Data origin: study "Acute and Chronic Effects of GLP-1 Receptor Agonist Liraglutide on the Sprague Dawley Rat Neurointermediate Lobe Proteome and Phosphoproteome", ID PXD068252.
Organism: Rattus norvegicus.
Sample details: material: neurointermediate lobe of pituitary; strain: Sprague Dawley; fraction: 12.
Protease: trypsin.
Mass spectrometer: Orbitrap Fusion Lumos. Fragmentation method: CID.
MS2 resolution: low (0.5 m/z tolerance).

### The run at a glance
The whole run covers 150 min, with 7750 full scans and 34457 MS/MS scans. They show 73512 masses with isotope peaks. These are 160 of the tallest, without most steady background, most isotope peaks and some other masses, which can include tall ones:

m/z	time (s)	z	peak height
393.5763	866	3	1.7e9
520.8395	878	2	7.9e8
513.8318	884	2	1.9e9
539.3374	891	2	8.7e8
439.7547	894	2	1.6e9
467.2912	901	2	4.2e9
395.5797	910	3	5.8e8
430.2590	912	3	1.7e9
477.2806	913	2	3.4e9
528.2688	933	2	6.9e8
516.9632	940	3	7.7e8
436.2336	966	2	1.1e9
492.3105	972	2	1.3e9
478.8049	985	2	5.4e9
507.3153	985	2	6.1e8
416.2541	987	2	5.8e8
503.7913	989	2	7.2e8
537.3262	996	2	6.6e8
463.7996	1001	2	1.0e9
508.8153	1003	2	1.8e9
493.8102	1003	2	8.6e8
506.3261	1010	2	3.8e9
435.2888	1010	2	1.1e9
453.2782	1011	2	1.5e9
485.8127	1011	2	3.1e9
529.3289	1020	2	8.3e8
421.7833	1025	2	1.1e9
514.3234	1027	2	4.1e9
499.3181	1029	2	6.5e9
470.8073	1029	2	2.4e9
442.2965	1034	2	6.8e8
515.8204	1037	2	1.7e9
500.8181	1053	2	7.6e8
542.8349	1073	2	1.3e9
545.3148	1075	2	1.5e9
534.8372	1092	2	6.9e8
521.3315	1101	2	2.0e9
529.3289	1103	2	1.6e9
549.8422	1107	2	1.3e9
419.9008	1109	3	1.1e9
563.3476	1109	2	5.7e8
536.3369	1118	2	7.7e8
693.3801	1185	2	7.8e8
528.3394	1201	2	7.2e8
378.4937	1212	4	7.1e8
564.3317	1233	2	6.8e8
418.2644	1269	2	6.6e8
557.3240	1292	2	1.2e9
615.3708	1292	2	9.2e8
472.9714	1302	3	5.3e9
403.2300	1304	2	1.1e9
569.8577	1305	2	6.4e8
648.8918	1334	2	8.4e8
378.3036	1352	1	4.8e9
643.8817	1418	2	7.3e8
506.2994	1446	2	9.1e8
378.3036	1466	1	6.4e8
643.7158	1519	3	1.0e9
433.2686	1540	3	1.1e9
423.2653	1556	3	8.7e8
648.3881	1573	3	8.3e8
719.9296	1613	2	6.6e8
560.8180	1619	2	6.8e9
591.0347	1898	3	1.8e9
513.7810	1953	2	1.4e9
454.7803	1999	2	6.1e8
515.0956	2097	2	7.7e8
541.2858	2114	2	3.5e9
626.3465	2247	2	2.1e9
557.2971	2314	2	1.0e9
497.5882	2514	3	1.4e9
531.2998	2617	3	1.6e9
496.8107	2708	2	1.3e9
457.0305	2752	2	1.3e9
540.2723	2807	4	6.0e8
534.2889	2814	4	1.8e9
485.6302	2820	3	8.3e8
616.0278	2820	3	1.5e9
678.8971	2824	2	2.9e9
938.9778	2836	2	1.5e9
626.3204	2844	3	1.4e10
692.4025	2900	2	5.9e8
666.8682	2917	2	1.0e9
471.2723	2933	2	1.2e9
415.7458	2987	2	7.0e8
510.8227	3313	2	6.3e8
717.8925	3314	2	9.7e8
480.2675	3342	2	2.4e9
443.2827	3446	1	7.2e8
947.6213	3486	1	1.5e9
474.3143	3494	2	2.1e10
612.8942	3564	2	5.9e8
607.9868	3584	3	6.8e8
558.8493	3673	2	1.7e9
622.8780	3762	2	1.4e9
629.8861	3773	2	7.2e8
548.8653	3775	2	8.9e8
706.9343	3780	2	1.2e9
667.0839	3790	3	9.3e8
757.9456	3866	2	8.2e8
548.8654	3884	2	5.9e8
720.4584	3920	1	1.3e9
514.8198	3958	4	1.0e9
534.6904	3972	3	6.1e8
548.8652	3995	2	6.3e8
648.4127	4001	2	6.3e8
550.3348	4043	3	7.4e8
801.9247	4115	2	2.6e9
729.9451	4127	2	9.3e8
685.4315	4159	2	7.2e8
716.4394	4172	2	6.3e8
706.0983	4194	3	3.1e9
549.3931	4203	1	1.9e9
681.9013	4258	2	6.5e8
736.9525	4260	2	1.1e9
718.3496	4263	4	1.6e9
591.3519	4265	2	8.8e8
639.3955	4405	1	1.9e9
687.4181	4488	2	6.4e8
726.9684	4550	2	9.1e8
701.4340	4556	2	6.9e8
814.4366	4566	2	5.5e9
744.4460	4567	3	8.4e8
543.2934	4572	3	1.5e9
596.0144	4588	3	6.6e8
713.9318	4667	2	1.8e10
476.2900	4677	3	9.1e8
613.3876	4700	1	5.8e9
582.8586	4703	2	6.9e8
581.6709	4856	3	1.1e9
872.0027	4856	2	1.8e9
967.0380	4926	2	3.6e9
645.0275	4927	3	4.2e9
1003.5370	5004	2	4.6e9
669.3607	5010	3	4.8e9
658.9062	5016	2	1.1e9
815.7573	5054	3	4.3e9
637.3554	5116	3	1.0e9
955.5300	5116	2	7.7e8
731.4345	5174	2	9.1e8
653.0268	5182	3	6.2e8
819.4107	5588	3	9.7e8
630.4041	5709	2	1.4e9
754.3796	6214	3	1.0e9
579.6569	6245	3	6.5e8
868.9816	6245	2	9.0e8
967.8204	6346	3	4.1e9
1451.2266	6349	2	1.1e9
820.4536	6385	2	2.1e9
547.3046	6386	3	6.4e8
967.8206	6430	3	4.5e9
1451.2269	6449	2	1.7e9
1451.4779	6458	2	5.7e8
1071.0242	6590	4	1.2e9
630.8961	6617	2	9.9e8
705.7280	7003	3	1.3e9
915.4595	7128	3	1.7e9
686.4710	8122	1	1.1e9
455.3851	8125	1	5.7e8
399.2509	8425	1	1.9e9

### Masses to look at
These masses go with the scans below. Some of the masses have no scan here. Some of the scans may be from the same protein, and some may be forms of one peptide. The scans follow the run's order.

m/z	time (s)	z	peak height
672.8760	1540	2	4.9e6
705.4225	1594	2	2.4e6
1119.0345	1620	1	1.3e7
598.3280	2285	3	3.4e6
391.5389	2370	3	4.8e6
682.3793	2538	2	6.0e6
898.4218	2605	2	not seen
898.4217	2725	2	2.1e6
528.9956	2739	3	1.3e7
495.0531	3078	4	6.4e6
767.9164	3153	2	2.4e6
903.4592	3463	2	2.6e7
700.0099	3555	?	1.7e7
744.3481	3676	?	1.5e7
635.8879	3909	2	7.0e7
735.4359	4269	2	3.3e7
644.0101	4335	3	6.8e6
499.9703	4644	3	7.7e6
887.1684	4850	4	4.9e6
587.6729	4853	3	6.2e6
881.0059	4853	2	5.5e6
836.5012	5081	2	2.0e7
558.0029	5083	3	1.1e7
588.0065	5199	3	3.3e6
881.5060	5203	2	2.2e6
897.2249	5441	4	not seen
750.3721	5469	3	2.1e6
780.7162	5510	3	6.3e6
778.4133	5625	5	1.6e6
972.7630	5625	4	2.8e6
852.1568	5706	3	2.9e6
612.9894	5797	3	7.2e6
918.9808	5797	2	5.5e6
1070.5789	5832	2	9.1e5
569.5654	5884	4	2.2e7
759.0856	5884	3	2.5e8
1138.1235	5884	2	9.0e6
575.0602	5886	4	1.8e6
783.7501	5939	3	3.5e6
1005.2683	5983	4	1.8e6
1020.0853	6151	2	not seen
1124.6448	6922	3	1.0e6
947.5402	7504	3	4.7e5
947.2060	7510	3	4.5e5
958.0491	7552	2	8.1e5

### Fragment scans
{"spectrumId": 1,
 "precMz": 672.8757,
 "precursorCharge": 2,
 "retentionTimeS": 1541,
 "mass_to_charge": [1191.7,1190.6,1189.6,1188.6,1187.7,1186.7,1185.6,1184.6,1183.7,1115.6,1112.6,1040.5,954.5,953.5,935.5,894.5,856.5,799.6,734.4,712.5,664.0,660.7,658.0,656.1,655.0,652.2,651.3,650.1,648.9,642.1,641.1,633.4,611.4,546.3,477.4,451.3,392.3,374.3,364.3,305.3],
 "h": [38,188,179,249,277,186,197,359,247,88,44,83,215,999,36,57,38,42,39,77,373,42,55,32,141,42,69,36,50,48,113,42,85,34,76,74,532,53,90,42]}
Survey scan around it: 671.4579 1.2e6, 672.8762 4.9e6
What each peak is: 451.3 y1 +K[+304.2071] | 611.4 y2 +C[+57.0215] | 712.5 y3 +T | 799.6 y4 +S | 856.5 y5 +G | 953.5 y6 +P | 477.4 y6^2 | 392.3 b1 +[+304.2071]-S | 546.3 b3 +PG | 633.4 b4 +S | 734.4 b5 +T | 894.5 b6 +C[+57.0215] | 935.5 y6-H2O | 364.3 a1 | 664.0 precursor-H2O^2 | 954.5 y6 M+1
Possible peptides:
#1 [+304.2071]-SPGSTC[+57.0215]K[+304.2071] (99%)

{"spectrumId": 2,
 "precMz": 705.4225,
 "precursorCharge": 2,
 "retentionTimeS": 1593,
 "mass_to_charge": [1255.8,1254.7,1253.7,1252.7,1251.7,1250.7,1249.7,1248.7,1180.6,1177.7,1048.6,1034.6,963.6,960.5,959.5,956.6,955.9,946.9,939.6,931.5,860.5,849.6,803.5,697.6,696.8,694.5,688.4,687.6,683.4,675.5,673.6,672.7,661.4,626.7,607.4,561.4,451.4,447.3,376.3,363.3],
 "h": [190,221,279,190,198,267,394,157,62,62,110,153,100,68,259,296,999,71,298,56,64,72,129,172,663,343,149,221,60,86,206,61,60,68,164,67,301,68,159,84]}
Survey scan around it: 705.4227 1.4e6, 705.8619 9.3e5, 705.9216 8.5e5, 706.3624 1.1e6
What each peak is: 451.4 y1 +K[+304.2071] | 607.4 y3 +GV | 849.6 y5 +NQ | 963.6 y6 +N | 1034.6 y7 +A | 376.3 b1 +[+304.2071]-A | 447.3 b2 +A | 561.4 b3 +N | 675.5 b4 +N | 803.5 b5 +Q | 860.5 b6 +G | 959.5 b7 +V | 931.5 a7 | 696.8 precursor-H2O^2 | 960.5 b7 M+1
Possible peptides:
#1 [+304.2071]-AANNQGVK[+304.2071] (99%)

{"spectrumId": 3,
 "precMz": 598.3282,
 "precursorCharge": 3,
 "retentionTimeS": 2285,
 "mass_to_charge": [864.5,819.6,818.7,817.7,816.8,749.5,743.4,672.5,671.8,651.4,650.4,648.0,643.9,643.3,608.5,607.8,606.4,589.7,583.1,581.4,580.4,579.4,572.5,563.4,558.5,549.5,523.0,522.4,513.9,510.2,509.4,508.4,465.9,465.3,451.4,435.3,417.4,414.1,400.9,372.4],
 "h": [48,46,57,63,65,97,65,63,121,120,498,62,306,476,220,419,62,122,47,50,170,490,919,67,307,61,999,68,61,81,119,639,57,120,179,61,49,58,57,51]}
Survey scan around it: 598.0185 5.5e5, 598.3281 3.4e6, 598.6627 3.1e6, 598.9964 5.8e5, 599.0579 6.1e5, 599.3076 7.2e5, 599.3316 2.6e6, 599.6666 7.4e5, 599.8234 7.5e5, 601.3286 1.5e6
What each peak is: 451.4 y1 +K[+304.2071] | 508.4 y2 +G | 579.4 y3 +A | 650.4 y4 +A | 749.5 y5 +V | 864.5 y6 +D | 606.4 b3 +[+304.2071]-SVD | 743.4 b4 +H | 465.3 b6^2 +GE | 523.0 b7^2 +D | 572.5 b8^2 +V | 607.8 b9^2 +A | 643.3 b10^2 +A | 671.8 b11^2 +G | 509.4 y2 M+1 | 580.4 y3 M+1 | 651.4 y4 M+1
Possible peptides:
#1 [+304.2071]-SVDHGEDVAAGK[+304.2071] (99%)

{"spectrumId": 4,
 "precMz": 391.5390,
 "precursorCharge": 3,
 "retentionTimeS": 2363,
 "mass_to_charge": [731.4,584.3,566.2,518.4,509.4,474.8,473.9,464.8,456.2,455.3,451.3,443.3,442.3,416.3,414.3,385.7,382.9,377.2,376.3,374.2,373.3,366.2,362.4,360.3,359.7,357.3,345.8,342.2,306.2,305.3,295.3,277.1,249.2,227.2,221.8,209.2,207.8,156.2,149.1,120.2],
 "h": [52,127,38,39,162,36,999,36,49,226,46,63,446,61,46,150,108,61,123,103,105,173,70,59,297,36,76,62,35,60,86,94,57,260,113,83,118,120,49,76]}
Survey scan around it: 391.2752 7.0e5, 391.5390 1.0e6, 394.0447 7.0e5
What each peak is: 156.2 y1 +H | 227.2 y2 +A | 342.2 y3 +D | 455.3 y4 +I | 584.3 y5 +E | 731.4 y6 +F | 366.2 y6^2 | 442.3 b1 +[+304.2071]-H | 221.8 b1^2 | 295.3 b2^2 +F | 359.7 b3^2 +E | 416.3 b4^2 +I | 473.9 b5^2 +D | 509.4 b6^2 +A | 209.2 y2-H2O | 357.3 y6-H2O^2 | 464.8 b5-H2O^2 | 414.3 a1 | 385.7 precursor-H2O^3 | 120.2 imm. F | 443.3 b1 M+1 | 456.2 y4 M+1
Possible peptides:
#1 [+304.2071]-HFEIDAH (99%)

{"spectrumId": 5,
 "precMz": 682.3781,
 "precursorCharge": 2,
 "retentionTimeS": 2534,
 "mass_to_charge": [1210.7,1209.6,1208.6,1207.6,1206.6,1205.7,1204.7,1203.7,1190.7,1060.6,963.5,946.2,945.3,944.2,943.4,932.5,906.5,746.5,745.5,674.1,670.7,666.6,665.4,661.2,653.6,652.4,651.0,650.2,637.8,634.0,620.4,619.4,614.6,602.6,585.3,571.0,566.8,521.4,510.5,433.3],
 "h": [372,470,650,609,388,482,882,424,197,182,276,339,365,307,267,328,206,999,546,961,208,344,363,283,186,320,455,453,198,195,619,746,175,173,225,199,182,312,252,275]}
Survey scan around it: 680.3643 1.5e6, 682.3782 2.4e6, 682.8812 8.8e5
What each peak is: 745.5 y6 | 433.3 b1 +[+304.2071]-Q | 619.4 b3 +AD
Possible peptides:
#1 [+304.2071]-QADTLEQVR (80%)
#2 none of these (20%)

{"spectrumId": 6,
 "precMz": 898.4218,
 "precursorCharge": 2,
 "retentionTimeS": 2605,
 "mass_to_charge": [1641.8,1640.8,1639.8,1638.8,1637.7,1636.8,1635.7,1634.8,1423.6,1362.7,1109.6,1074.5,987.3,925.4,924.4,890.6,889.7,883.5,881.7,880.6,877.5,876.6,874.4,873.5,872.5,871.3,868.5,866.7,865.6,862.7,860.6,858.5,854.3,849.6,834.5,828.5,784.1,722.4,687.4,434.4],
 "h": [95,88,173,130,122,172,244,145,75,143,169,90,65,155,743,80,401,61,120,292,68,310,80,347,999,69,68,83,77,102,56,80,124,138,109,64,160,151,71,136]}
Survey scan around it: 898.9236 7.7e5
What each peak is: 687.4 y5 | 872.5 y7 +GQ | 1074.5 y9 +SN[+0.9840] | 1362.7 y11 +C[+57.0215]Q | 434.4 b1 +[+304.2071]-E | 722.4 b3 +C[+57.0215]Q | 924.4 b5 +SN[+0.9840] | 1109.6 b7 +GQ | 1423.6 b9 +WQ | 889.7 precursor-H2O^2 | 873.5 y7 M+1 | 925.4 b5 M+1
Possible peptides:
#1 [+304.2071]-EC[+57.0215]QSN[+0.9840]GQWQTPR (99%)

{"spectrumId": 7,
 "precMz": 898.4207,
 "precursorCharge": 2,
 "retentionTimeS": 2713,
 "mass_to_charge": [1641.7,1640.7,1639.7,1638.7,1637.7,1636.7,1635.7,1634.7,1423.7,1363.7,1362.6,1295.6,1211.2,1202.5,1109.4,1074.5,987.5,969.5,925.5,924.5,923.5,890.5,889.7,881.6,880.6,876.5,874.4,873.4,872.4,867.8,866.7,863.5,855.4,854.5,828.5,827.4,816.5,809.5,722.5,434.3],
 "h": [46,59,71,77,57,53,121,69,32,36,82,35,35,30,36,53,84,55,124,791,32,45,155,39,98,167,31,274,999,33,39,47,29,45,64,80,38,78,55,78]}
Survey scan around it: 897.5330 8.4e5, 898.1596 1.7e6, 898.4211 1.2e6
Same precursor as scan 6, but 2 min later. The peaks in common include that scan's b1, b3, b5, b7, b9, y7, y9 and y11.
What each peak is: 872.4 y7 | 987.5 y8 +N[+0.9840] | 1074.5 y9 +S | 1202.5 y10 +Q | 1362.6 y11 +C[+57.0215] | 434.3 b1 +[+304.2071]-E | 722.5 b3 +C[+57.0215]Q | 809.5 b4 +S | 924.5 b5 +N[+0.9840] | 1109.4 b7 +GQ | 1295.6 b8 +W | 1423.7 b9 +Q | 854.5 y7-H2O | 969.5 y8-H2O | 889.7 precursor-H2O^2 | 873.4 y7 M+1 | 925.5 b5 M+1 | 1363.7 y11 M+1
Possible peptides:
#1 [+304.2071]-EC[+57.0215]QSN[+0.9840]GQWQTPR (95%)

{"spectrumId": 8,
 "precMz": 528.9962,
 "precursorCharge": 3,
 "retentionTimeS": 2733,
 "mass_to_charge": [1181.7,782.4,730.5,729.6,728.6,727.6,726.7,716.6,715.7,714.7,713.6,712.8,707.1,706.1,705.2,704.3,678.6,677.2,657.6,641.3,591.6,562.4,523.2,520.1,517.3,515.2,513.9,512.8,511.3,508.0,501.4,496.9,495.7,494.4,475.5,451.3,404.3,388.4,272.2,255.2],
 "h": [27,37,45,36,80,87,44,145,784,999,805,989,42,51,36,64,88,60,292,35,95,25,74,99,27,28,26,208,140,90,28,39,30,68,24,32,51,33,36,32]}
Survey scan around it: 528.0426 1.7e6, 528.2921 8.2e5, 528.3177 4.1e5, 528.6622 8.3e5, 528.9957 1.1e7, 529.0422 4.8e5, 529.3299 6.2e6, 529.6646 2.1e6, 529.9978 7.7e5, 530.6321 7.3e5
What each peak is: 272.2 y2 +PR | 704.3 y3 +K[+304.2071] | 512.8 y6^2 +YGV | 1181.7 y8 +AS | 591.6 y8^2 | 404.3 b1 +[+304.2071]-V | 475.5 b2 +A | 562.4 b3 +S | 782.4 b5 +YG | 657.6 b7^2 +VK[+304.2071] | 706.1 b8^2 +P | 255.2 y2-NH3 | 523.2 precursor-H2O^3 | 705.2 y3 M+1
Possible peptides:
#1 [+304.2071]-VASYGVK[+304.2071]PR (90%)

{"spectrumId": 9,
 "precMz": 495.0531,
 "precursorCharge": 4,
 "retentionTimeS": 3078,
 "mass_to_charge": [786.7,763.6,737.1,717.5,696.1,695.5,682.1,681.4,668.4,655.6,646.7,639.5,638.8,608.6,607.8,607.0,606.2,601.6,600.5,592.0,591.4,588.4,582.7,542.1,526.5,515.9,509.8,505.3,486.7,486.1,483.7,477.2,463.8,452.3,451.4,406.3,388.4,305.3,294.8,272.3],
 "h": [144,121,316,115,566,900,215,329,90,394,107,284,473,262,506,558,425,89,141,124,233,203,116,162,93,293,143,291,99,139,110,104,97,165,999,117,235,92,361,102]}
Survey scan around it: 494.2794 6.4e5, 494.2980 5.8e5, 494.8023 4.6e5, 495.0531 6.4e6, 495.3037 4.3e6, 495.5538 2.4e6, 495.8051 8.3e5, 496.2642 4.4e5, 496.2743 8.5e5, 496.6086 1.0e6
What each peak is: 451.4 y1 +K[+304.2071] | 588.4 y2 +H | 294.8 y2^2 | 463.8 y5^2 +PQL | 542.1 y6^2 +R | 591.4 y7^2 +V | 655.6 y8^2 +Q | 737.1 y9^2 +Y | 786.7 y10^2 +V | 406.3 b1 +[+304.2071]-T | 505.3 b2 +V | 668.4 b3 +Y | 526.5 b6^2 +QVR | 638.8 b8^2 +PQ | 695.5 b9^2 +L | 452.3 y1 M+1
Possible peptides:
#1 [+304.2071]-TVYQVRPQLHK[+304.2071] (99%)

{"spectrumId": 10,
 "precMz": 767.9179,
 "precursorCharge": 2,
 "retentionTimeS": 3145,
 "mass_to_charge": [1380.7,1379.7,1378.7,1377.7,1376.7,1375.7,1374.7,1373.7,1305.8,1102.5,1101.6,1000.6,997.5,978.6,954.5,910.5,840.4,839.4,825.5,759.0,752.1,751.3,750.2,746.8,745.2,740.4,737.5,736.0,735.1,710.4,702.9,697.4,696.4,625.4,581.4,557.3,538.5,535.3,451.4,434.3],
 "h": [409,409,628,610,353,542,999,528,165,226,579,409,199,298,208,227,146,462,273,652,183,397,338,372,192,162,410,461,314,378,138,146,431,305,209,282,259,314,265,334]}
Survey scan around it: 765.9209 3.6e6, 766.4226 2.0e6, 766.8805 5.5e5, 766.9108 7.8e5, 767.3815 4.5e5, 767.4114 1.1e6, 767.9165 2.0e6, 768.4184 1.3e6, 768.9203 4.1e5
What each peak is: 451.4 y1 +K[+304.2071] | 538.5 y2 +S | 625.4 y3 +S | 696.4 y4 +A | 825.5 y5 +E | 954.5 y6 +E | 1101.6 y7 +F | 434.3 b1 +[+304.2071]-E | 581.4 b2 +F | 710.4 b3 +E | 839.4 b4 +E | 910.5 b5 +A | 997.5 b6 +S | 759.0 precursor-H2O^2 | 697.4 y4 M+1 | 840.4 b4 M+1 | 1102.5 y7 M+1
Possible peptides:
#1 [+304.2071]-EFEEASSK[+304.2071] (99%)

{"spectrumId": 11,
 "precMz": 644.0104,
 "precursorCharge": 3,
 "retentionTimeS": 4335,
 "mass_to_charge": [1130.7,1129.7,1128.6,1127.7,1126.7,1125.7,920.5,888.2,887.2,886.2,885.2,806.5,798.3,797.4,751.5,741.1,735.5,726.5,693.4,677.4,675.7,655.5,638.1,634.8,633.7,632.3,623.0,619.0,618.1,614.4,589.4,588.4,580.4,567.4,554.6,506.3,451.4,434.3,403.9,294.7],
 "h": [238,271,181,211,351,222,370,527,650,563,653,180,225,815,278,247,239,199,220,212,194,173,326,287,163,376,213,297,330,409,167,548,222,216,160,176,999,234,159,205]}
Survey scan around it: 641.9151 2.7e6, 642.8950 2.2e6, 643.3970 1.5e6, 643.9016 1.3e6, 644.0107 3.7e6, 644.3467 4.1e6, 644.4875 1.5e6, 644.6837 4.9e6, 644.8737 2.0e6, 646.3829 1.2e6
What each peak is: 451.4 y1 +K[+304.2071] | 588.4 y2 +H | 294.7 y2^2 | 735.5 y3 +F | 806.5 y4 +A | 403.9 y4^2 | 567.4 y7^2 +PTE | 726.5 b3 +[+304.2071]-C[+57.0215]NF | 797.4 b4 +A | 434.3 y1-NH3 | 638.1 precursor-H2O^3 | 589.4 y2 M+1 | 798.3 b4 M+1
Possible peptides:
#1 [+304.2071]-C[+57.0215]NFAPTEAFHK[+304.2071] (99%)

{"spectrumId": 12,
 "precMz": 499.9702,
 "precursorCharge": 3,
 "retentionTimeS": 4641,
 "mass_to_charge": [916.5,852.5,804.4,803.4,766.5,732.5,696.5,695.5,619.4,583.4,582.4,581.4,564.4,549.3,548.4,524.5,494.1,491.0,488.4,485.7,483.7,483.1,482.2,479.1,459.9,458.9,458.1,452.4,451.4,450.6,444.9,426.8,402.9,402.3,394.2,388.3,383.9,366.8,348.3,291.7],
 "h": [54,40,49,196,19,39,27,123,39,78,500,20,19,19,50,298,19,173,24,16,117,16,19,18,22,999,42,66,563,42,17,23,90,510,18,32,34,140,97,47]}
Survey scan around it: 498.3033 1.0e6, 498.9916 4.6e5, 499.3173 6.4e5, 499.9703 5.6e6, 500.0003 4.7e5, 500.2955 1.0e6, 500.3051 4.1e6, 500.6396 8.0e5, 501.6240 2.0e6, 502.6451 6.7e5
What each peak is: 451.4 y1 +K[+304.2071] | 582.4 y2 +M | 291.7 y2^2 | 695.5 y3 +L | 348.3 y3^2 | 383.9 y4^2 +A | 619.4 b3 +[+304.2071]-EAN | 732.5 b4 +I | 366.8 b4^2 | 803.4 b5 +A | 402.3 b5^2 | 916.5 b6 +L | 458.9 b6^2 | 524.5 b7^2 +M | 452.4 y1 M+1 | 583.4 y2 M+1 | 696.5 y3 M+1 | 804.4 b5 M+1
Possible peptides:
#1 [+304.2071]-EANIALMK[+304.2071] (99%)

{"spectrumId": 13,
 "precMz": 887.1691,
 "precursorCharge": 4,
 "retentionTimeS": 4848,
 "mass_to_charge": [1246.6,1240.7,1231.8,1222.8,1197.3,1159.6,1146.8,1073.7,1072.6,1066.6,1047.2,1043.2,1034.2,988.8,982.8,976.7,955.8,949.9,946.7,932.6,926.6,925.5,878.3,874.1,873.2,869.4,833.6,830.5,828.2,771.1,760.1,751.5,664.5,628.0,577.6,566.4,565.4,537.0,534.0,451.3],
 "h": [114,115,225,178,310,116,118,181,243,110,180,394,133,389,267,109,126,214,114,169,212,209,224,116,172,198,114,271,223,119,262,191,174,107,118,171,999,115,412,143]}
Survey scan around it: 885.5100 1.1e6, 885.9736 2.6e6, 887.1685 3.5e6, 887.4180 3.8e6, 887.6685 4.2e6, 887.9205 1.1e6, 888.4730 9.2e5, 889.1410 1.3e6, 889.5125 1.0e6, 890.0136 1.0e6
What each peak is: 451.3 y1 +K[+304.2071] | 565.4 y2 +N | 664.5 y3 +V | 751.5 y4 +S | 1066.6 y7 +PM[+15.9949]A | 534.0 y7^2 | 577.6 y8^2 +S | 628.0 y9^2 +T | 771.1 y12^2 +SAQ | 828.2 y13^2 +N | 949.9 y15^2 +DE | 1043.2 y17^2 +GE | 925.5 b5 | 1072.6 b6 +F | 1159.6 b7 +S | 1246.6 b8 +S | 946.7 b14^2 | 1047.2 b16^2 +NS | 1146.8 b18^2 +AQ | 1197.3 b19^2 +T | 1240.7 b20^2 +S | 1034.2 y17-H2O^2 | 1231.8 b20-H2O^2 | 566.4 y2 M+1 | 1073.7 b6 M+1
Possible peptides:
#1 [+304.2071]-FQESEFSSSQGEDENSAQTSPM[+15.9949]ASVNK[+304.2071] (99%)

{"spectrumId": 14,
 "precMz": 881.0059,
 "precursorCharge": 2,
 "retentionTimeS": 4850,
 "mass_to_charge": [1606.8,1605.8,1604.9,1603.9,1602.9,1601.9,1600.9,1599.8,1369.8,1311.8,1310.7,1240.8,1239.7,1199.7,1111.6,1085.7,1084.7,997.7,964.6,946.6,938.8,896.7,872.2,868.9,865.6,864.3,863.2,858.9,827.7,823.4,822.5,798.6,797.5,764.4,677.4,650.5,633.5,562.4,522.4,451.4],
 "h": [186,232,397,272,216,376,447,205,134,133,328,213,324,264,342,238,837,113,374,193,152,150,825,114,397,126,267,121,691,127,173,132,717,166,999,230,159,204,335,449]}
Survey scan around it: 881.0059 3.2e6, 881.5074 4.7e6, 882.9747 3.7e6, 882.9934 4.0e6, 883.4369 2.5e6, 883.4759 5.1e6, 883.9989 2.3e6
What each peak is: 451.4 y1 +K[+304.2071] | 522.4 y2 +A | 650.5 y3 +Q | 797.5 y4 +F | 896.7 y5 +V | 997.7 y6 +T | 1084.7 y7 +S | 1199.7 y8 +D | 1369.8 y10 +GI | 562.4 b3 +[+304.2071]-SGI | 677.4 b4 +D | 764.4 b5 +S | 865.6 b6 +T | 964.6 b7 +V | 1111.6 b8 +F | 1239.7 b9 +Q | 1310.7 b10 +A | 633.5 y3-NH3 | 946.6 b7-H2O | 872.2 precursor-H2O^2 | 798.6 y4 M+1 | 1085.7 y7 M+1 | 1240.8 b9 M+1 | 1311.8 b10 M+1
Possible peptides:
#1 [+304.2071]-SGIDSTVFQAK[+304.2071] (99%)

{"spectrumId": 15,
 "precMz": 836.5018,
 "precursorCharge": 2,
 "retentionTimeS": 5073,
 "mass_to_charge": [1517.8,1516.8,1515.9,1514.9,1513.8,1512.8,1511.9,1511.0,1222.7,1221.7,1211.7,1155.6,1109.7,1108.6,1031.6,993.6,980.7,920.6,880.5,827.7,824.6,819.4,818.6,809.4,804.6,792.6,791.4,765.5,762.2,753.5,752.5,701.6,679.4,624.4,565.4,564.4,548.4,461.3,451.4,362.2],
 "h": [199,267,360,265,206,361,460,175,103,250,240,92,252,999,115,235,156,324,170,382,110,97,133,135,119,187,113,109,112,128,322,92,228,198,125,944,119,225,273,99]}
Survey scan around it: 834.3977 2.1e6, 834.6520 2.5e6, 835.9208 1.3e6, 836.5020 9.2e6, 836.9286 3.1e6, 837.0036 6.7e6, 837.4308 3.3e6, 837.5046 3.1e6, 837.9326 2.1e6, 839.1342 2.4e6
What each peak is: 451.4 y1 +K[+304.2071] | 564.4 y2 +L | 679.4 y3 +D | 792.6 y4 +L | 920.6 y6 +GA | 1211.7 y8 +YQ | 362.2 b1 +[+304.2071]-G | 461.3 b2 +V | 624.4 b3 +Y | 752.5 b4 +Q | 809.4 b5 +G | 880.5 b6 +A | 993.6 b7 +L | 1108.6 b8 +D | 1221.7 b9 +L | 1031.6 y7-NH3 | 791.4 b5-H2O | 827.7 precursor-H2O^2 | 565.4 y2 M+1 | 753.5 b4 M+1 | 1109.7 b8 M+1 | 1222.7 b9 M+1
Possible peptides:
#1 [+304.2071]-GVYQGALDLK[+304.2071] (99%)

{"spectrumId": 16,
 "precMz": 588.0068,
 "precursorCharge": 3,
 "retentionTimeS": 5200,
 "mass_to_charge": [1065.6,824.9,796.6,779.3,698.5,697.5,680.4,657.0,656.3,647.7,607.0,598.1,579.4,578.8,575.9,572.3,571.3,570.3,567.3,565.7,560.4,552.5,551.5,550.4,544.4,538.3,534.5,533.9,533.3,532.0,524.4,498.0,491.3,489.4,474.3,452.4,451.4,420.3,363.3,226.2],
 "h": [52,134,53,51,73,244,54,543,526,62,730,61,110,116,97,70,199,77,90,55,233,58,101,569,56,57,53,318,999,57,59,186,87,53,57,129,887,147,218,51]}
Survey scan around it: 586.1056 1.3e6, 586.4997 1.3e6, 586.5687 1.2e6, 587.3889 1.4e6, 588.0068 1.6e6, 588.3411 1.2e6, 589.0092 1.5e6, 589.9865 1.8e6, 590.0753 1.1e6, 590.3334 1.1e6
What each peak is: 451.4 y1 +K[+304.2071] | 226.2 y1^2 | 550.4 y2 +V | 697.5 y3 +F | 498.0 b6^2 | 1065.6 b7 +A | 607.0 b8^2 +F | 656.3 b9^2 +V | 680.4 y3-NH3 | 524.4 b7-H2O^2 | 598.1 b8-H2O^2 | 533.3 b2 or b7^2 | 452.4 y1 M+1 | 551.5 y2 M+1 | 698.5 y3 M+1
Possible peptides:
#1 [+304.2071]-EVPSYNAFVK[+304.2071] (90%)

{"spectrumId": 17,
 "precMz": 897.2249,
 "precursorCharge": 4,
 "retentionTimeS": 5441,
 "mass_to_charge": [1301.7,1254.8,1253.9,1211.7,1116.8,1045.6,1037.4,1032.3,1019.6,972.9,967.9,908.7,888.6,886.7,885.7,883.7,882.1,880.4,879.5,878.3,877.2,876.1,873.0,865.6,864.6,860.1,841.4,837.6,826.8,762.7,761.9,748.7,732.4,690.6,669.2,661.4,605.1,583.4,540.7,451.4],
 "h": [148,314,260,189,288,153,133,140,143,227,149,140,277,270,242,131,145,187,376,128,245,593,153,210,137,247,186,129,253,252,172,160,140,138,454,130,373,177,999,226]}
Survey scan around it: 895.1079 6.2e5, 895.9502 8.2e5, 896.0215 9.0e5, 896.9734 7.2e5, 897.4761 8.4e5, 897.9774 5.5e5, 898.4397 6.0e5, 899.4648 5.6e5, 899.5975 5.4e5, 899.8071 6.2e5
What each peak is: none
Possible peptides: not identified

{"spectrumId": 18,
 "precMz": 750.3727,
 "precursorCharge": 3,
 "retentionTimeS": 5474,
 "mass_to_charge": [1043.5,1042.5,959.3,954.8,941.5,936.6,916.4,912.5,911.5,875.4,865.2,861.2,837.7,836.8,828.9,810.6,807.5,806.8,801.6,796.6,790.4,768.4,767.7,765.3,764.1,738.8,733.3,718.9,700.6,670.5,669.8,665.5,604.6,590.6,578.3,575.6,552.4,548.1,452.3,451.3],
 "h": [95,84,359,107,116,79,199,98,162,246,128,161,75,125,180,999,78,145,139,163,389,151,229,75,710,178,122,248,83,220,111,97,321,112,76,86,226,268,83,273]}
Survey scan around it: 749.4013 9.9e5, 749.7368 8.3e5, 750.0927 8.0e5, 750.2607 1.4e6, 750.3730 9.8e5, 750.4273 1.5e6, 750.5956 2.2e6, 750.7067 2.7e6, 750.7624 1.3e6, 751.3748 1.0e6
What each peak is: 764.1 y8 | 911.5 y9 +F | 1042.5 y10 +M | 548.1 b7^2 | 604.6 b8^2 +I | 669.8 b9^2 +M | 836.8 b12^2 +FDA | 865.2 b13^2 +G | 959.3 b15^2 +ST | 765.3 y8 M+1 | 912.5 y9 M+1
Possible peptides:
#1 [+304.2071]-GHEVFYGIMFDAGSTGTR (90%)

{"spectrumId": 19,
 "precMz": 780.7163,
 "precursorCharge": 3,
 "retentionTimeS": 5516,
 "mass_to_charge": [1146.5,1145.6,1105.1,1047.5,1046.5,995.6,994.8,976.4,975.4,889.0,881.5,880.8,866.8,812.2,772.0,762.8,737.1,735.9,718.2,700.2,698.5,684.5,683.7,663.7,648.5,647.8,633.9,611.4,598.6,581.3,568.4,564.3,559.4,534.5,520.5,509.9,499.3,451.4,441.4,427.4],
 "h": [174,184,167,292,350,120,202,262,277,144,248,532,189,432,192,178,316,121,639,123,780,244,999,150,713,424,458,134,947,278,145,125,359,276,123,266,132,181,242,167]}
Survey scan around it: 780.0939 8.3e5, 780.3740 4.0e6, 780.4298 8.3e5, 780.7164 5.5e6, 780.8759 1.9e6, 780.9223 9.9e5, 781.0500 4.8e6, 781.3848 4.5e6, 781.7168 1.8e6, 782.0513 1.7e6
What each peak is: 581.3 y5 | 975.4 y8 +WAH | 1046.5 y9 +A | 1145.6 y10 +V | 499.3 b2 +[+304.2071]-GH | 441.4 b6^2 | 534.5 b7^2 +W | 598.6 b8^2 +Q | 647.8 b9^2 +V | 683.7 b10^2 +A | 812.2 b12^2 +WA | 880.8 b13^2 +H | 994.8 b15^2 +PM | 663.7 b15^3 | 737.1 b17^3 +YG | 718.2 y6 or b16^3 | 1047.5 y9 M+1
Possible peptides:
#1 [+304.2071]-GHEGPVWQVAWAHPMYGN (99%)

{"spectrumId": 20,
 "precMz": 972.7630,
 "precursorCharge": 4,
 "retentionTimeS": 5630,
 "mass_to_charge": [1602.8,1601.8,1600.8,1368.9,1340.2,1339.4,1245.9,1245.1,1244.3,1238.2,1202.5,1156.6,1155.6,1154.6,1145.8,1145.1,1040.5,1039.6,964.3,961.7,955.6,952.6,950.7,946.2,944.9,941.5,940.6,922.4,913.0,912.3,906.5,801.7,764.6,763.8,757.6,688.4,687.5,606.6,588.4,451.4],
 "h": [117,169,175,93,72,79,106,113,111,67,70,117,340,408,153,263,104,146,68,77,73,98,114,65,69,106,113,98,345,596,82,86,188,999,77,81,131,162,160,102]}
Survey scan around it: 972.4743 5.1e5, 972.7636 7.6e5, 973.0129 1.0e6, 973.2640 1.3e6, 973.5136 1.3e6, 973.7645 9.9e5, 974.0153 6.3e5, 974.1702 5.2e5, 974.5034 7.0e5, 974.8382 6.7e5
What each peak is: 451.4 y1 +K[+304.2071] | 588.4 y2 +H | 687.5 y3 +V | 606.6 y9^2 | 1145.1 y16^2 | 763.8 y16^3 | 1202.5 y17^2 +D | 912.3 y20^3 +PYA | 950.7 y21^3 +D | 940.6 b6 | 1039.6 b7 +V | 1154.6 b8 +D | 1600.8 b12 | 906.5 b14^2 +PN | 1339.4 b19^2 | 922.4 b6-H2O | 1244.3 b17-H2O^2 | 1040.5 b7 M+1 | 1155.6 b8 M+1 | 1601.8 b12 M+1
Possible peptides:
#1 [+304.2071]-FLC[+57.0215]TGGVDPYADPNTC[+57.0215]K[+304.2071]GDSGGPLIVHK[+304.2071] (90%)

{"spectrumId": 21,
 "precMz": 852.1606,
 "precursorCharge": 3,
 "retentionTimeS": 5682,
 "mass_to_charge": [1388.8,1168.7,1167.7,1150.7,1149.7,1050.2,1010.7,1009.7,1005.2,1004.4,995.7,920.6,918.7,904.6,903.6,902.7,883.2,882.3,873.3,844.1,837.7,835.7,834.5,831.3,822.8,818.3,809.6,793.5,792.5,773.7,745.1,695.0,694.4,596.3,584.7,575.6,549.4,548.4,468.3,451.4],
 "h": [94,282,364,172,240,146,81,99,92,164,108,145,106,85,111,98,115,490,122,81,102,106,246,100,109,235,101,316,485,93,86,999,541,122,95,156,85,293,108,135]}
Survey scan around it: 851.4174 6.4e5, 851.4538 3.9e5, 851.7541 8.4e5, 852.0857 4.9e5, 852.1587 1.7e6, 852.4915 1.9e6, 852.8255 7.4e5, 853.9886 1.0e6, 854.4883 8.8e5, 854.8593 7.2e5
What each peak is: 451.4 y1 +K[+304.2071] | 548.4 y2 +P | 792.5 y4 +PF | 920.6 y5 +Q | 694.4 y10^2 | 745.1 y11^2 +T | 773.7 y12^2 +G | 1009.7 b6 | 1167.7 b8 +GT | 584.7 b8^2 | 818.3 b13^2 | 882.3 b14^2 +Q | 1004.4 b16^2 +PF | 902.7 y5-H2O | 903.6 y5-NH3 | 1149.7 b8-H2O | 549.4 y2 M+1 | 793.5 y4 M+1 | 1010.7 b6 M+1 | 1150.7 b8-H2O M+1 | 1168.7 b8 M+1
Possible peptides:
#1 [+304.2071]-LHIIEVGTPPTGN[+0.9840]QPFPK[+304.2071] (95%)

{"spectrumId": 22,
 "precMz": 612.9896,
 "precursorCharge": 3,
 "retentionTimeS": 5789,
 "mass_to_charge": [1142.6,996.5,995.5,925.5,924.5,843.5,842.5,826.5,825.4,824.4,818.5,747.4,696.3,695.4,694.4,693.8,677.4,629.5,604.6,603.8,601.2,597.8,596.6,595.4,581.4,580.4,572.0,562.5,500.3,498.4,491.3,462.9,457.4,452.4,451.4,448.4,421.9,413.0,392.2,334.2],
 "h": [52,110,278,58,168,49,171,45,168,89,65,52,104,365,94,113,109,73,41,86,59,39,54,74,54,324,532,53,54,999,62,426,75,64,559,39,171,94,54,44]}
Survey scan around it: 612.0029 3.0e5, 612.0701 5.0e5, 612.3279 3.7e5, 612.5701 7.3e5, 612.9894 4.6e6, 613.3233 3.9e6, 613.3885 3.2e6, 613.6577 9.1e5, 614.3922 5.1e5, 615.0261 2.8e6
What each peak is: 451.4 y1 +K[+304.2071] | 580.4 y2 +E | 695.4 y3 +D | 842.5 y4 +F | 421.9 y4^2 | 457.4 y5^2 +A | 825.4 b4 | 924.5 b5 +V | 462.9 b5^2 | 995.5 b6 +A | 498.4 b6^2 | 1142.6 b7 +F | 572.0 b7^2 | 629.5 b8^2 +D | 693.8 b9^2 +E | 677.4 y3-H2O | 824.4 y4-H2O | 448.4 y5-H2O^2 | 392.2 a1 | 452.4 y1 M+1 | 581.4 y2 M+1 | 826.5 b4 M+1 | 843.5 y4 M+1 | 925.5 b5 M+1 | 996.5 b6 M+1
Possible peptides:
#1 [+304.2071]-N[+0.9840]FEEVAFDEK[+304.2071] (95%)

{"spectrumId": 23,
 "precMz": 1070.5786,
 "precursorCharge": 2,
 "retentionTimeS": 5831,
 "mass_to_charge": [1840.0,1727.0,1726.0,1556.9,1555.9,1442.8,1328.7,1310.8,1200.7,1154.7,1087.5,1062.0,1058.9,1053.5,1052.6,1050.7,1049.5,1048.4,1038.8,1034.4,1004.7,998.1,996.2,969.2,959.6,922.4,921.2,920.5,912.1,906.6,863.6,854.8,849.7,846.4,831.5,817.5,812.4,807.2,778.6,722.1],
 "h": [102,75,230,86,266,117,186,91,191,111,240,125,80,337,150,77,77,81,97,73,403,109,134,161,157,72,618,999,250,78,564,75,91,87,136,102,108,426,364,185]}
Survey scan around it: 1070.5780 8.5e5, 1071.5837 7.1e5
What each peak is: 812.4 y8 | 1053.5 y10 +LQ | 846.4 b4 | 959.6 b5 +L | 1087.5 b6 +Q | 1200.7 b7 +L | 1328.7 b8 +Q | 1442.8 b9 +N | 722.1 b9^2 | 1555.9 b10 +L | 778.6 b10^2 | 807.2 b11^2 +G | 1726.0 b12 +I | 863.6 b12^2 | 1840.0 b13 +N | 920.5 b13^2 | 969.2 b14^2 +P | 1004.7 b15^2 +A | 1310.8 b8-H2O | 1556.9 b10 M+1 | 1727.0 b12 M+1
Possible peptides:
#1 [+304.2071]-FQEHLQLQNLGINPAN (99%)

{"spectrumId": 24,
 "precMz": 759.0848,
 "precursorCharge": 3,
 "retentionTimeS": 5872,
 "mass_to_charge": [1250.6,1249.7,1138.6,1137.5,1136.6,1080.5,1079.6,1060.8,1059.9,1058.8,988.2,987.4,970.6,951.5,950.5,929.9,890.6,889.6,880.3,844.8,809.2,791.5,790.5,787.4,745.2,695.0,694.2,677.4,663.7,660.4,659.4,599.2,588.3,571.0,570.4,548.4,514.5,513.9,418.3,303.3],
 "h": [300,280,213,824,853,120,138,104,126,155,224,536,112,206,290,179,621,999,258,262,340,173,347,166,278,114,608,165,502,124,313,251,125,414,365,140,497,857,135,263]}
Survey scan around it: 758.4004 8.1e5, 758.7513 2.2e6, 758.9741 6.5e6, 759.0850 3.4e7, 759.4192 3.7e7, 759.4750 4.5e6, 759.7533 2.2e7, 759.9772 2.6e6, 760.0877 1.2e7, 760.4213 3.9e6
What each peak is: 303.3 y3 +GAR | 588.3 y6 +AVD | 659.4 y7 +A | 787.4 y8 +Q | 950.5 y9 +Y | 1079.6 y10 +E | 1136.6 y11 +G | 1249.7 y12 +L | 694.2 y13^2 +H | 677.4 b4 | 790.5 b5 +L | 889.6 b6 +V | 513.9 b7^2 +H | 599.2 b9^2 +LG | 663.7 b10^2 +E | 745.2 b11^2 +Y | 809.2 b12^2 +Q | 844.8 b13^2 +A | 880.3 b14^2 +A | 987.4 b16^2 +VD | 548.4 a3 | 418.3 b1 or y4 | 570.4 b8^2 or y6-H2O | 929.9 b15^2 or y18^2 | 660.4 y7 M+1 | 791.5 b5 M+1 | 890.6 b6 M+1 | 951.5 y9 M+1
Possible peptides:
#1 [+304.2071]-LASTLVHLGEYQAAVDGAR (99%)

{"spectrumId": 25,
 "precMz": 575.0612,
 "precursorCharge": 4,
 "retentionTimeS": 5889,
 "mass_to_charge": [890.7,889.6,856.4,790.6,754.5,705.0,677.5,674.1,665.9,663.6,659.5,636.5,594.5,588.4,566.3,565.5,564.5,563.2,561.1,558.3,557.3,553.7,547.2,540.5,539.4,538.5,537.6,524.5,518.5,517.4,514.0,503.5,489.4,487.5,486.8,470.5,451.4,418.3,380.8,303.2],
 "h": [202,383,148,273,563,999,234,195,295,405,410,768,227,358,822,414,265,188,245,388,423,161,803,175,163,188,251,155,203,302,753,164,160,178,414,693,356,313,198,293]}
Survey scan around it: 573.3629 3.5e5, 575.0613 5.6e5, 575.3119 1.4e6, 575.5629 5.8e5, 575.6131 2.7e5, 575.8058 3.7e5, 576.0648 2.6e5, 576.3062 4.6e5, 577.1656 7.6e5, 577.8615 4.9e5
Against scan 24, the neutral mass is about 21.98 Da heavier. Shared peaks include scan 24's b4, b5, b6, b7^2, y3, y6 and y7. Moved by the same mass, divided by the ion's charge: that scan's y13^2 to 705.0.
What each peak is: 303.2 y3 +GAR | 418.3 y4 +D | 517.4 y5 +V | 588.4 y6 +A | 659.5 y7 +A | 636.5 y12^2 | 705.0 y13^2 +H | 470.5 y13^3 | 754.5 y14^2 +V | 503.5 y14^3 | 489.4 b2 +[+304.2071]-LA | 677.5 b4 +ST | 790.6 b5 +L | 889.6 b6 +V | 514.0 b7^2 +H | 890.7 b6 M+1
Possible peptides:
#1 [+304.2071]-LASTLVHLGEYQAAVDGAR + a sodium ion in place of a proton (+21.982 Da) (site open) (90%)

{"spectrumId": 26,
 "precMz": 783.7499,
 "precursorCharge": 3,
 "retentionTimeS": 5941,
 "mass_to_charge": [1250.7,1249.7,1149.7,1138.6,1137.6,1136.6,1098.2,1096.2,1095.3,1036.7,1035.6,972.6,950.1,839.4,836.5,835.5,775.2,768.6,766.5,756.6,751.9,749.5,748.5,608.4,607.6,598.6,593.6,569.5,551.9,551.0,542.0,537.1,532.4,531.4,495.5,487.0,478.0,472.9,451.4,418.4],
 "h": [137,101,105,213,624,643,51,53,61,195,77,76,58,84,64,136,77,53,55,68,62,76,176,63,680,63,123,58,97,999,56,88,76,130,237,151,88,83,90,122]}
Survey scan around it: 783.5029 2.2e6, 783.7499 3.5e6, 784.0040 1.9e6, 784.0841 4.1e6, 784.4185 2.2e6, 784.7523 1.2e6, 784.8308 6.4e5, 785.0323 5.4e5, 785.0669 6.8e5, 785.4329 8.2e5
What each peak is: 451.4 y3 +LYR | 839.4 y6 +FQL | 1136.6 y9 +PAE | 1249.7 y10 +L | 748.5 b3 +[+304.2071]-WQE | 835.5 b4 +S | 418.4 b4^2 | 972.6 b5 +H | 487.0 b5^2 | 551.0 b6^2 +Q | 607.6 b7^2 +L | 950.1 b13^2 | 749.5 b3 M+1 | 836.5 b4 M+1
Possible peptides:
#1 [+304.2071]-WQESHQLPAEFQLLYR (90%)

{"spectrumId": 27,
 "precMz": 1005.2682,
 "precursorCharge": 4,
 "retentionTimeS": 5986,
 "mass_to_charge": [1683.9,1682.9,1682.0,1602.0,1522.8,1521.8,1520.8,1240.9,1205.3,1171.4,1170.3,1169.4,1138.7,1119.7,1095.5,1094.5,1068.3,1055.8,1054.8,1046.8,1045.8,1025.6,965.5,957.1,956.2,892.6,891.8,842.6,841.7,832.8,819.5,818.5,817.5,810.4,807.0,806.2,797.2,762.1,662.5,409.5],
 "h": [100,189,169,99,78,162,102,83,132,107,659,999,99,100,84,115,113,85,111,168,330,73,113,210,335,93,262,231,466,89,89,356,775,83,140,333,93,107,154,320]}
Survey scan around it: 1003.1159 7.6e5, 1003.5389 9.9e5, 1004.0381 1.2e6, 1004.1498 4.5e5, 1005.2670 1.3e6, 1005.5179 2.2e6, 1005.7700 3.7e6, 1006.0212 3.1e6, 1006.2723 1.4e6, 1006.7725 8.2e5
What each peak is: 817.5 y5 | 409.5 y5^2 | 891.8 y15^2 | 956.2 y16^2 +E | 1169.4 y20^2 | 810.4 b4 | 1025.6 b6 +SQ | 1138.7 b7 +L | 662.5 b9^2 +QG | 806.2 b12^2 +SEA | 1682.0 b13 +A | 841.7 b13^2 | 1054.8 b17^2 | 1521.8 b11-H2O | 1045.8 b17-H2O^2 | 818.5 y5 M+1 | 1682.9 b13 M+1
Possible peptides:
#1 [+304.2071]-DYVQSQLQGSEAAPETVEPSEAPVLAAEPPGDK[+304.2071] (90%)

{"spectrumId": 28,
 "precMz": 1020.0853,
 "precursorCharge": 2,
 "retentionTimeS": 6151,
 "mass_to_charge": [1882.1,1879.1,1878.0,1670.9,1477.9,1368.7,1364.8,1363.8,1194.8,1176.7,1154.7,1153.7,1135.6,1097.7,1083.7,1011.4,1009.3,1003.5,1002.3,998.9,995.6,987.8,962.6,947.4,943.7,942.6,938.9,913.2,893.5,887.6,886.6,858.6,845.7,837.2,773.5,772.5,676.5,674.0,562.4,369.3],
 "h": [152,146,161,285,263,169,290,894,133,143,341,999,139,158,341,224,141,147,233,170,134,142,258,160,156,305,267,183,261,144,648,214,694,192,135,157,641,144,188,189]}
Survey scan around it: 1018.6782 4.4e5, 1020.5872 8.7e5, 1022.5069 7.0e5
What each peak is: 369.3 y3 +PPR | 845.7 y7 | 942.6 y8 +P | 1153.7 y10 +PN | 1363.8 y12 +PL | 1477.9 y13 +N | 562.4 b3 +[+304.2071]-SGL | 676.5 b4 +N | 773.5 b5 +P | 886.6 b6 +L | 1097.7 b8 +PN | 1194.8 b9 +P | 1670.9 b13 | 1135.6 y10-H2O | 1176.7 b9-H2O | 858.6 a6 | 1011.4 precursor-H2O^2 | 887.6 b6 M+1 | 943.7 y8 M+1 | 1154.7 y10 M+1 | 1364.8 y12 M+1
Possible peptides:
#1 [+304.2071]-SGLNPLPNPSYLLPPR (90%)

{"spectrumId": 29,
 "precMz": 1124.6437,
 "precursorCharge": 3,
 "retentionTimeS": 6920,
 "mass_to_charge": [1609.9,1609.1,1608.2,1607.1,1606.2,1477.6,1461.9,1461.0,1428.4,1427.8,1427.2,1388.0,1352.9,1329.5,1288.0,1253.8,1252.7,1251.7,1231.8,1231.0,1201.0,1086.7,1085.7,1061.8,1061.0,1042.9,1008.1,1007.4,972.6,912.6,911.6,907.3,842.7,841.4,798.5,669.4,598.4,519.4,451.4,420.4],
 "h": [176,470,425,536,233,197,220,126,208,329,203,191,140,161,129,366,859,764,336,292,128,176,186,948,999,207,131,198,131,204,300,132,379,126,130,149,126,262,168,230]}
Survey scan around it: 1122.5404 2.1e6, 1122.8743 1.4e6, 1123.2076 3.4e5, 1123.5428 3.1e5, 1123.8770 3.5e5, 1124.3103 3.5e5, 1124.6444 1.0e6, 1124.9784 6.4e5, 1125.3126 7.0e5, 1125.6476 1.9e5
What each peak is: 451.4 y1 +K[+304.2071] | 598.4 y2 +F | 669.4 y3 +A | 798.5 y4 +E | 911.6 y5 +I | 1251.7 y8 +PQD | 842.7 y9^2 +K[+304.2071] | 907.3 y10^2 +E | 1007.4 y12^2 +TV | 1427.2 y20^2 | 420.4 b1 +[+304.2071]-D | 519.4 b2 +V | 972.6 b7 | 1085.7 b8 +I | 1061.0 b14^2 | 1231.0 b17^2 +PQD | 1461.0 b21^2 | 841.4 b6-H2O | 912.6 y5 M+1
Possible peptides:
#1 [+304.2071]-DVPVGSIIC[+57.0215]ITVEK[+304.2071]PQDIEAFK[+304.2071] picked at isotope +1 (75%)
#2 [+304.2071]-DVPVGSIIC[+57.0215]ITVEK[+304.2071]PQ[+0.9840]DIEAFK[+304.2071] (10%)
#3 none of these (15%)
The extra dalton could be deamidation or an isotope peak.

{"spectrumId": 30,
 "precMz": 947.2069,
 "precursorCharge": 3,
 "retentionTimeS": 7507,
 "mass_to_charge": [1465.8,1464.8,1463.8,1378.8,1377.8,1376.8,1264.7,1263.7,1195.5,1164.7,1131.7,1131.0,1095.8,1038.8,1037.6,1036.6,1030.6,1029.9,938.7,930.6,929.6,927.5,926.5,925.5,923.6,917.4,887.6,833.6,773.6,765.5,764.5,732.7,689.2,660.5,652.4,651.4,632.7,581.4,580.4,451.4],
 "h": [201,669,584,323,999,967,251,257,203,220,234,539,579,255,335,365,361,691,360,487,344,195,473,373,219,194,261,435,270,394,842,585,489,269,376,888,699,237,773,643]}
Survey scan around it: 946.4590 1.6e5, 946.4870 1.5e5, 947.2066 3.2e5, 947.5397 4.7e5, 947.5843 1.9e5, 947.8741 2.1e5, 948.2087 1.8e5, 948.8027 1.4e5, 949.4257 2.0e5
What each peak is: 451.4 y1 +K[+304.2071] | 580.4 y2 +E | 651.4 y3 +A | 764.5 y4 +L | 923.6 b6 | 1036.6 b7 +I | 1164.7 b8 +Q | 1263.7 b9 +V | 938.7 b15^2 | 1131.0 b19^2 | 929.6 b15-H2O^2 | 689.2 y10^2 or b10^2 | 732.7 y11^2 or b11^2 | 1376.8 y10 or b10 | 1463.8 y11 or b11 | 581.4 y2 M+1 | 652.4 y3 M+1 | 765.5 y4 M+1 | 1264.7 b9 M+1
Possible peptides:
#1 [+304.2071]-EVGMTTIQVLSPLSDSILAEK[+304.2071] (99%)

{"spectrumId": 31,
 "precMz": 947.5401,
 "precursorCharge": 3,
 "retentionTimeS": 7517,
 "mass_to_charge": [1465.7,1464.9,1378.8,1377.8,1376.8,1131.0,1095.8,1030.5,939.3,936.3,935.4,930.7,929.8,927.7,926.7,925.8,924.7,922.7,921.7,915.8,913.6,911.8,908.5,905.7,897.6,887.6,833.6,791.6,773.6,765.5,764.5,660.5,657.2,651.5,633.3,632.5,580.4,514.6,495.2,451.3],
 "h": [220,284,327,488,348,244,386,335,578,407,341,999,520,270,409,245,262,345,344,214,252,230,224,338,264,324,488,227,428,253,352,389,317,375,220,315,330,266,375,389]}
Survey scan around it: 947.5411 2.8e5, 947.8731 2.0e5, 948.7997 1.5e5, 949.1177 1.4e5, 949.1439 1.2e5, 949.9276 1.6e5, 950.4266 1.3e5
What each peak is: 451.3 y1 +K[+304.2071] | 580.4 y2 +E | 651.5 y3 +A | 764.5 y4 +L | 1131.0 b19^2 | 929.8 b15-H2O^2 | 1376.8 y10 or b10
Possible peptides:
#1 [+304.2071]-EVGMTTIQVLSPLSDSILAEK[+304.2071] picked at isotope +1 (85%)
#2 [+304.2071]-EVGMTTIQ[+0.9840]VLSPLSDSILAEK[+304.2071] (5%)
The extra dalton could be deamidation or an isotope peak.

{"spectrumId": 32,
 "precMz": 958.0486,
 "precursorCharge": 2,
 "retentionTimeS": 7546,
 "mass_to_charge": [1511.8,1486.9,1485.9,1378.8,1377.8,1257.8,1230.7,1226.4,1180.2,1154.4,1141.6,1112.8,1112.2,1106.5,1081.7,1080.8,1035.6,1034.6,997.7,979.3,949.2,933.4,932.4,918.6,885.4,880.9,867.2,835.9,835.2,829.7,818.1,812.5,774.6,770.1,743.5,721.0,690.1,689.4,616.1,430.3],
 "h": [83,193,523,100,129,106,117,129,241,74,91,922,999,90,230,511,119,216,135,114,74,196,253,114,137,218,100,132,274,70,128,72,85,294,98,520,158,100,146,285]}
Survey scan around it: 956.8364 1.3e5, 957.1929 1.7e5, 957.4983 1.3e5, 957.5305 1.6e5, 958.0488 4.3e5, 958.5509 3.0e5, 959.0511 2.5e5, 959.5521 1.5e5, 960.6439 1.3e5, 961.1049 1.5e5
What each peak is: 430.3 y4 | 918.6 y8 | 1511.8 y15 | 997.7 b8 | 1257.8 b10 +FI | 1485.9 b12 +DI | 949.2 precursor-H2O^2 | 1486.9 b12 M+1
Possible peptides:
#1 [+304.2071]-VAPTPAGVFIDIPISN (60%)
#2 none of these (40%)

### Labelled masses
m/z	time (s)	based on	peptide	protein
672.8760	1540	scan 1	[+304.2071]-SPGSTC[+57.0215]K[+304.2071]	Complement C2 (Q7TP05)
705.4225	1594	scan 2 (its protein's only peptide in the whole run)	[+304.2071]-AANNQGVK[+304.2071]	UPF0415 protein C7orf25 homolog (Q5M888) (rests on one peptide)
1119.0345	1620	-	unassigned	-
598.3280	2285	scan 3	[+304.2071]-SVDHGEDVAAGK[+304.2071]	Pdzd8
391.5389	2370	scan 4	[+304.2071]-HFEIDAH	Itih3
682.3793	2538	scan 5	[+304.2071]-QADTLEQVR (uncertain)	Rabep2, if the peptide is right
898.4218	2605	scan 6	[+304.2071]-EC[+57.0215]QSN[+0.9840]GQWQTPR	Complement C2 (Q7TP05)
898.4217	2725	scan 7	[+304.2071]-EC[+57.0215]QSN[+0.9840]GQWQTPR	Complement C2 (Q7TP05)
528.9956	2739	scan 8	[+304.2071]-VASYGVK[+304.2071]PR	Complement C2 (Q7TP05)
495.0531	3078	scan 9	[+304.2071]-TVYQVRPQLHK[+304.2071]	Trim25
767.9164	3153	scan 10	[+304.2071]-EFEEASSK[+304.2071]	Rprd2
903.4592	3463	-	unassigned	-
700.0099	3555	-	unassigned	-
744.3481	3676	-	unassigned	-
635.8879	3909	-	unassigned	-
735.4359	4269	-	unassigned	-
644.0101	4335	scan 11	[+304.2071]-C[+57.0215]NFAPTEAFHK[+304.2071]	St8sia3
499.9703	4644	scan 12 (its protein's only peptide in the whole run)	[+304.2071]-EANIALMK[+304.2071]	Gsta6 (rests on one peptide)
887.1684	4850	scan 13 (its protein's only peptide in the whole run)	[+304.2071]-FQESEFSSSQGEDENSAQTSPM[+15.9949]ASVNK[+304.2071]	Fam169a (rests on one peptide)
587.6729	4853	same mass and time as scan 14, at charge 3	[+304.2071]-SGIDSTVFQAK[+304.2071]	Nup153
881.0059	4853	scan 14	[+304.2071]-SGIDSTVFQAK[+304.2071]	Nup153
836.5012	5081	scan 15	[+304.2071]-GVYQGALDLK[+304.2071]	Trim25
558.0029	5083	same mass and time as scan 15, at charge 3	[+304.2071]-GVYQGALDLK[+304.2071]	Trim25
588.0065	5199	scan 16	[+304.2071]-EVPSYNAFVK[+304.2071]	Dnajc9
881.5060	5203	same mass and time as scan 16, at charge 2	[+304.2071]-EVPSYNAFVK[+304.2071]	Dnajc9
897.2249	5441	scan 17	unassigned	-
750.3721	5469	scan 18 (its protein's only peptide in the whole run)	[+304.2071]-GHEVFYGIMFDAGSTGTR	Entpd6 (rests on one peptide)
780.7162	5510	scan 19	[+304.2071]-GHEGPVWQVAWAHPMYGN	Sec13
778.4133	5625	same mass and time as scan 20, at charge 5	[+304.2071]-FLC[+57.0215]TGGVDPYADPNTC[+57.0215]K[+304.2071]GDSGGPLIVHK[+304.2071]	Complement C2 (Q7TP05)
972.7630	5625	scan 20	[+304.2071]-FLC[+57.0215]TGGVDPYADPNTC[+57.0215]K[+304.2071]GDSGGPLIVHK[+304.2071]	Complement C2 (Q7TP05)
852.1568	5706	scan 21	[+304.2071]-LHIIEVGTPPTGN[+0.9840]QPFPK[+304.2071]	Cltc
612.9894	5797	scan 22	[+304.2071]-N[+0.9840]FEEVAFDEK[+304.2071]	P4hb
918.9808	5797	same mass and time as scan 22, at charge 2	[+304.2071]-N[+0.9840]FEEVAFDEK[+304.2071]	P4hb
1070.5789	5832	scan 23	[+304.2071]-FQEHLQLQNLGINPAN	Cltc
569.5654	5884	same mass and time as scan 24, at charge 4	[+304.2071]-LASTLVHLGEYQAAVDGAR	Cltc
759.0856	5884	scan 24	[+304.2071]-LASTLVHLGEYQAAVDGAR	Cltc
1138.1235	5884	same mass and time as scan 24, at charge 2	[+304.2071]-LASTLVHLGEYQAAVDGAR	Cltc
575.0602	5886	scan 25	[+304.2071]-LASTLVHLGEYQAAVDGAR with a sodium ion in place of a proton (+21.982 Da) (unlocalised)	Cltc
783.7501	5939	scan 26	[+304.2071]-WQESHQLPAEFQLLYR	St8sia3
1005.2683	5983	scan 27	[+304.2071]-DYVQSQLQGSEAAPETVEPSEAPVLAAEPPGDK[+304.2071]	Txndc5
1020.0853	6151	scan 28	[+304.2071]-SGLNPLPNPSYLLPPR	Ina
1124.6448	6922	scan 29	[+304.2071]-DVPVGSIIC[+57.0215]ITVEK[+304.2071]PQDIEAFK[+304.2071] picked at isotope +1 (uncertain)	Dlat
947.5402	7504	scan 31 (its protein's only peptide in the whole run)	[+304.2071]-EVGMTTIQVLSPLSDSILAEK[+304.2071] picked at isotope +1	Tmem132c (rests on one peptide)
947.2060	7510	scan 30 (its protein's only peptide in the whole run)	[+304.2071]-EVGMTTIQVLSPLSDSILAEK[+304.2071]	Tmem132c (rests on one peptide)
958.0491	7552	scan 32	[+304.2071]-VAPTPAGVFIDIPISN (uncertain)	Dlat, if the peptide is right

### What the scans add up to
- Scans 1, 6, 7, 8 and 20: 4 peptides of Complement C2 (Q7TP05). These scans cover residues 61-72, 367-373, 652-660 and 1032-1059 of its 1116 residues.
- Scans 9 and 15: 2 peptides of E3 ubiquitin/ISG15 ligase TRIM25 (Trim25, Q6P7B3). These scans cover residues 55-65 and 335-344 of its 643 residues.
- Scans 11 and 26: 2 peptides of ST8 alpha-N-acetyl-neuraminide alpha-2,8-sialyltransferase 3 (St8sia3, G3V8D0). These scans cover residues 189-199 and 350-365 of its 380 residues.
- Scans 21, 23, 24 and 25: 3 peptides of Clathrin heavy chain 1 (Cltc, P11442). These scans cover residues 9-24, 228-245 and 1227-1245 of its 1675 residues.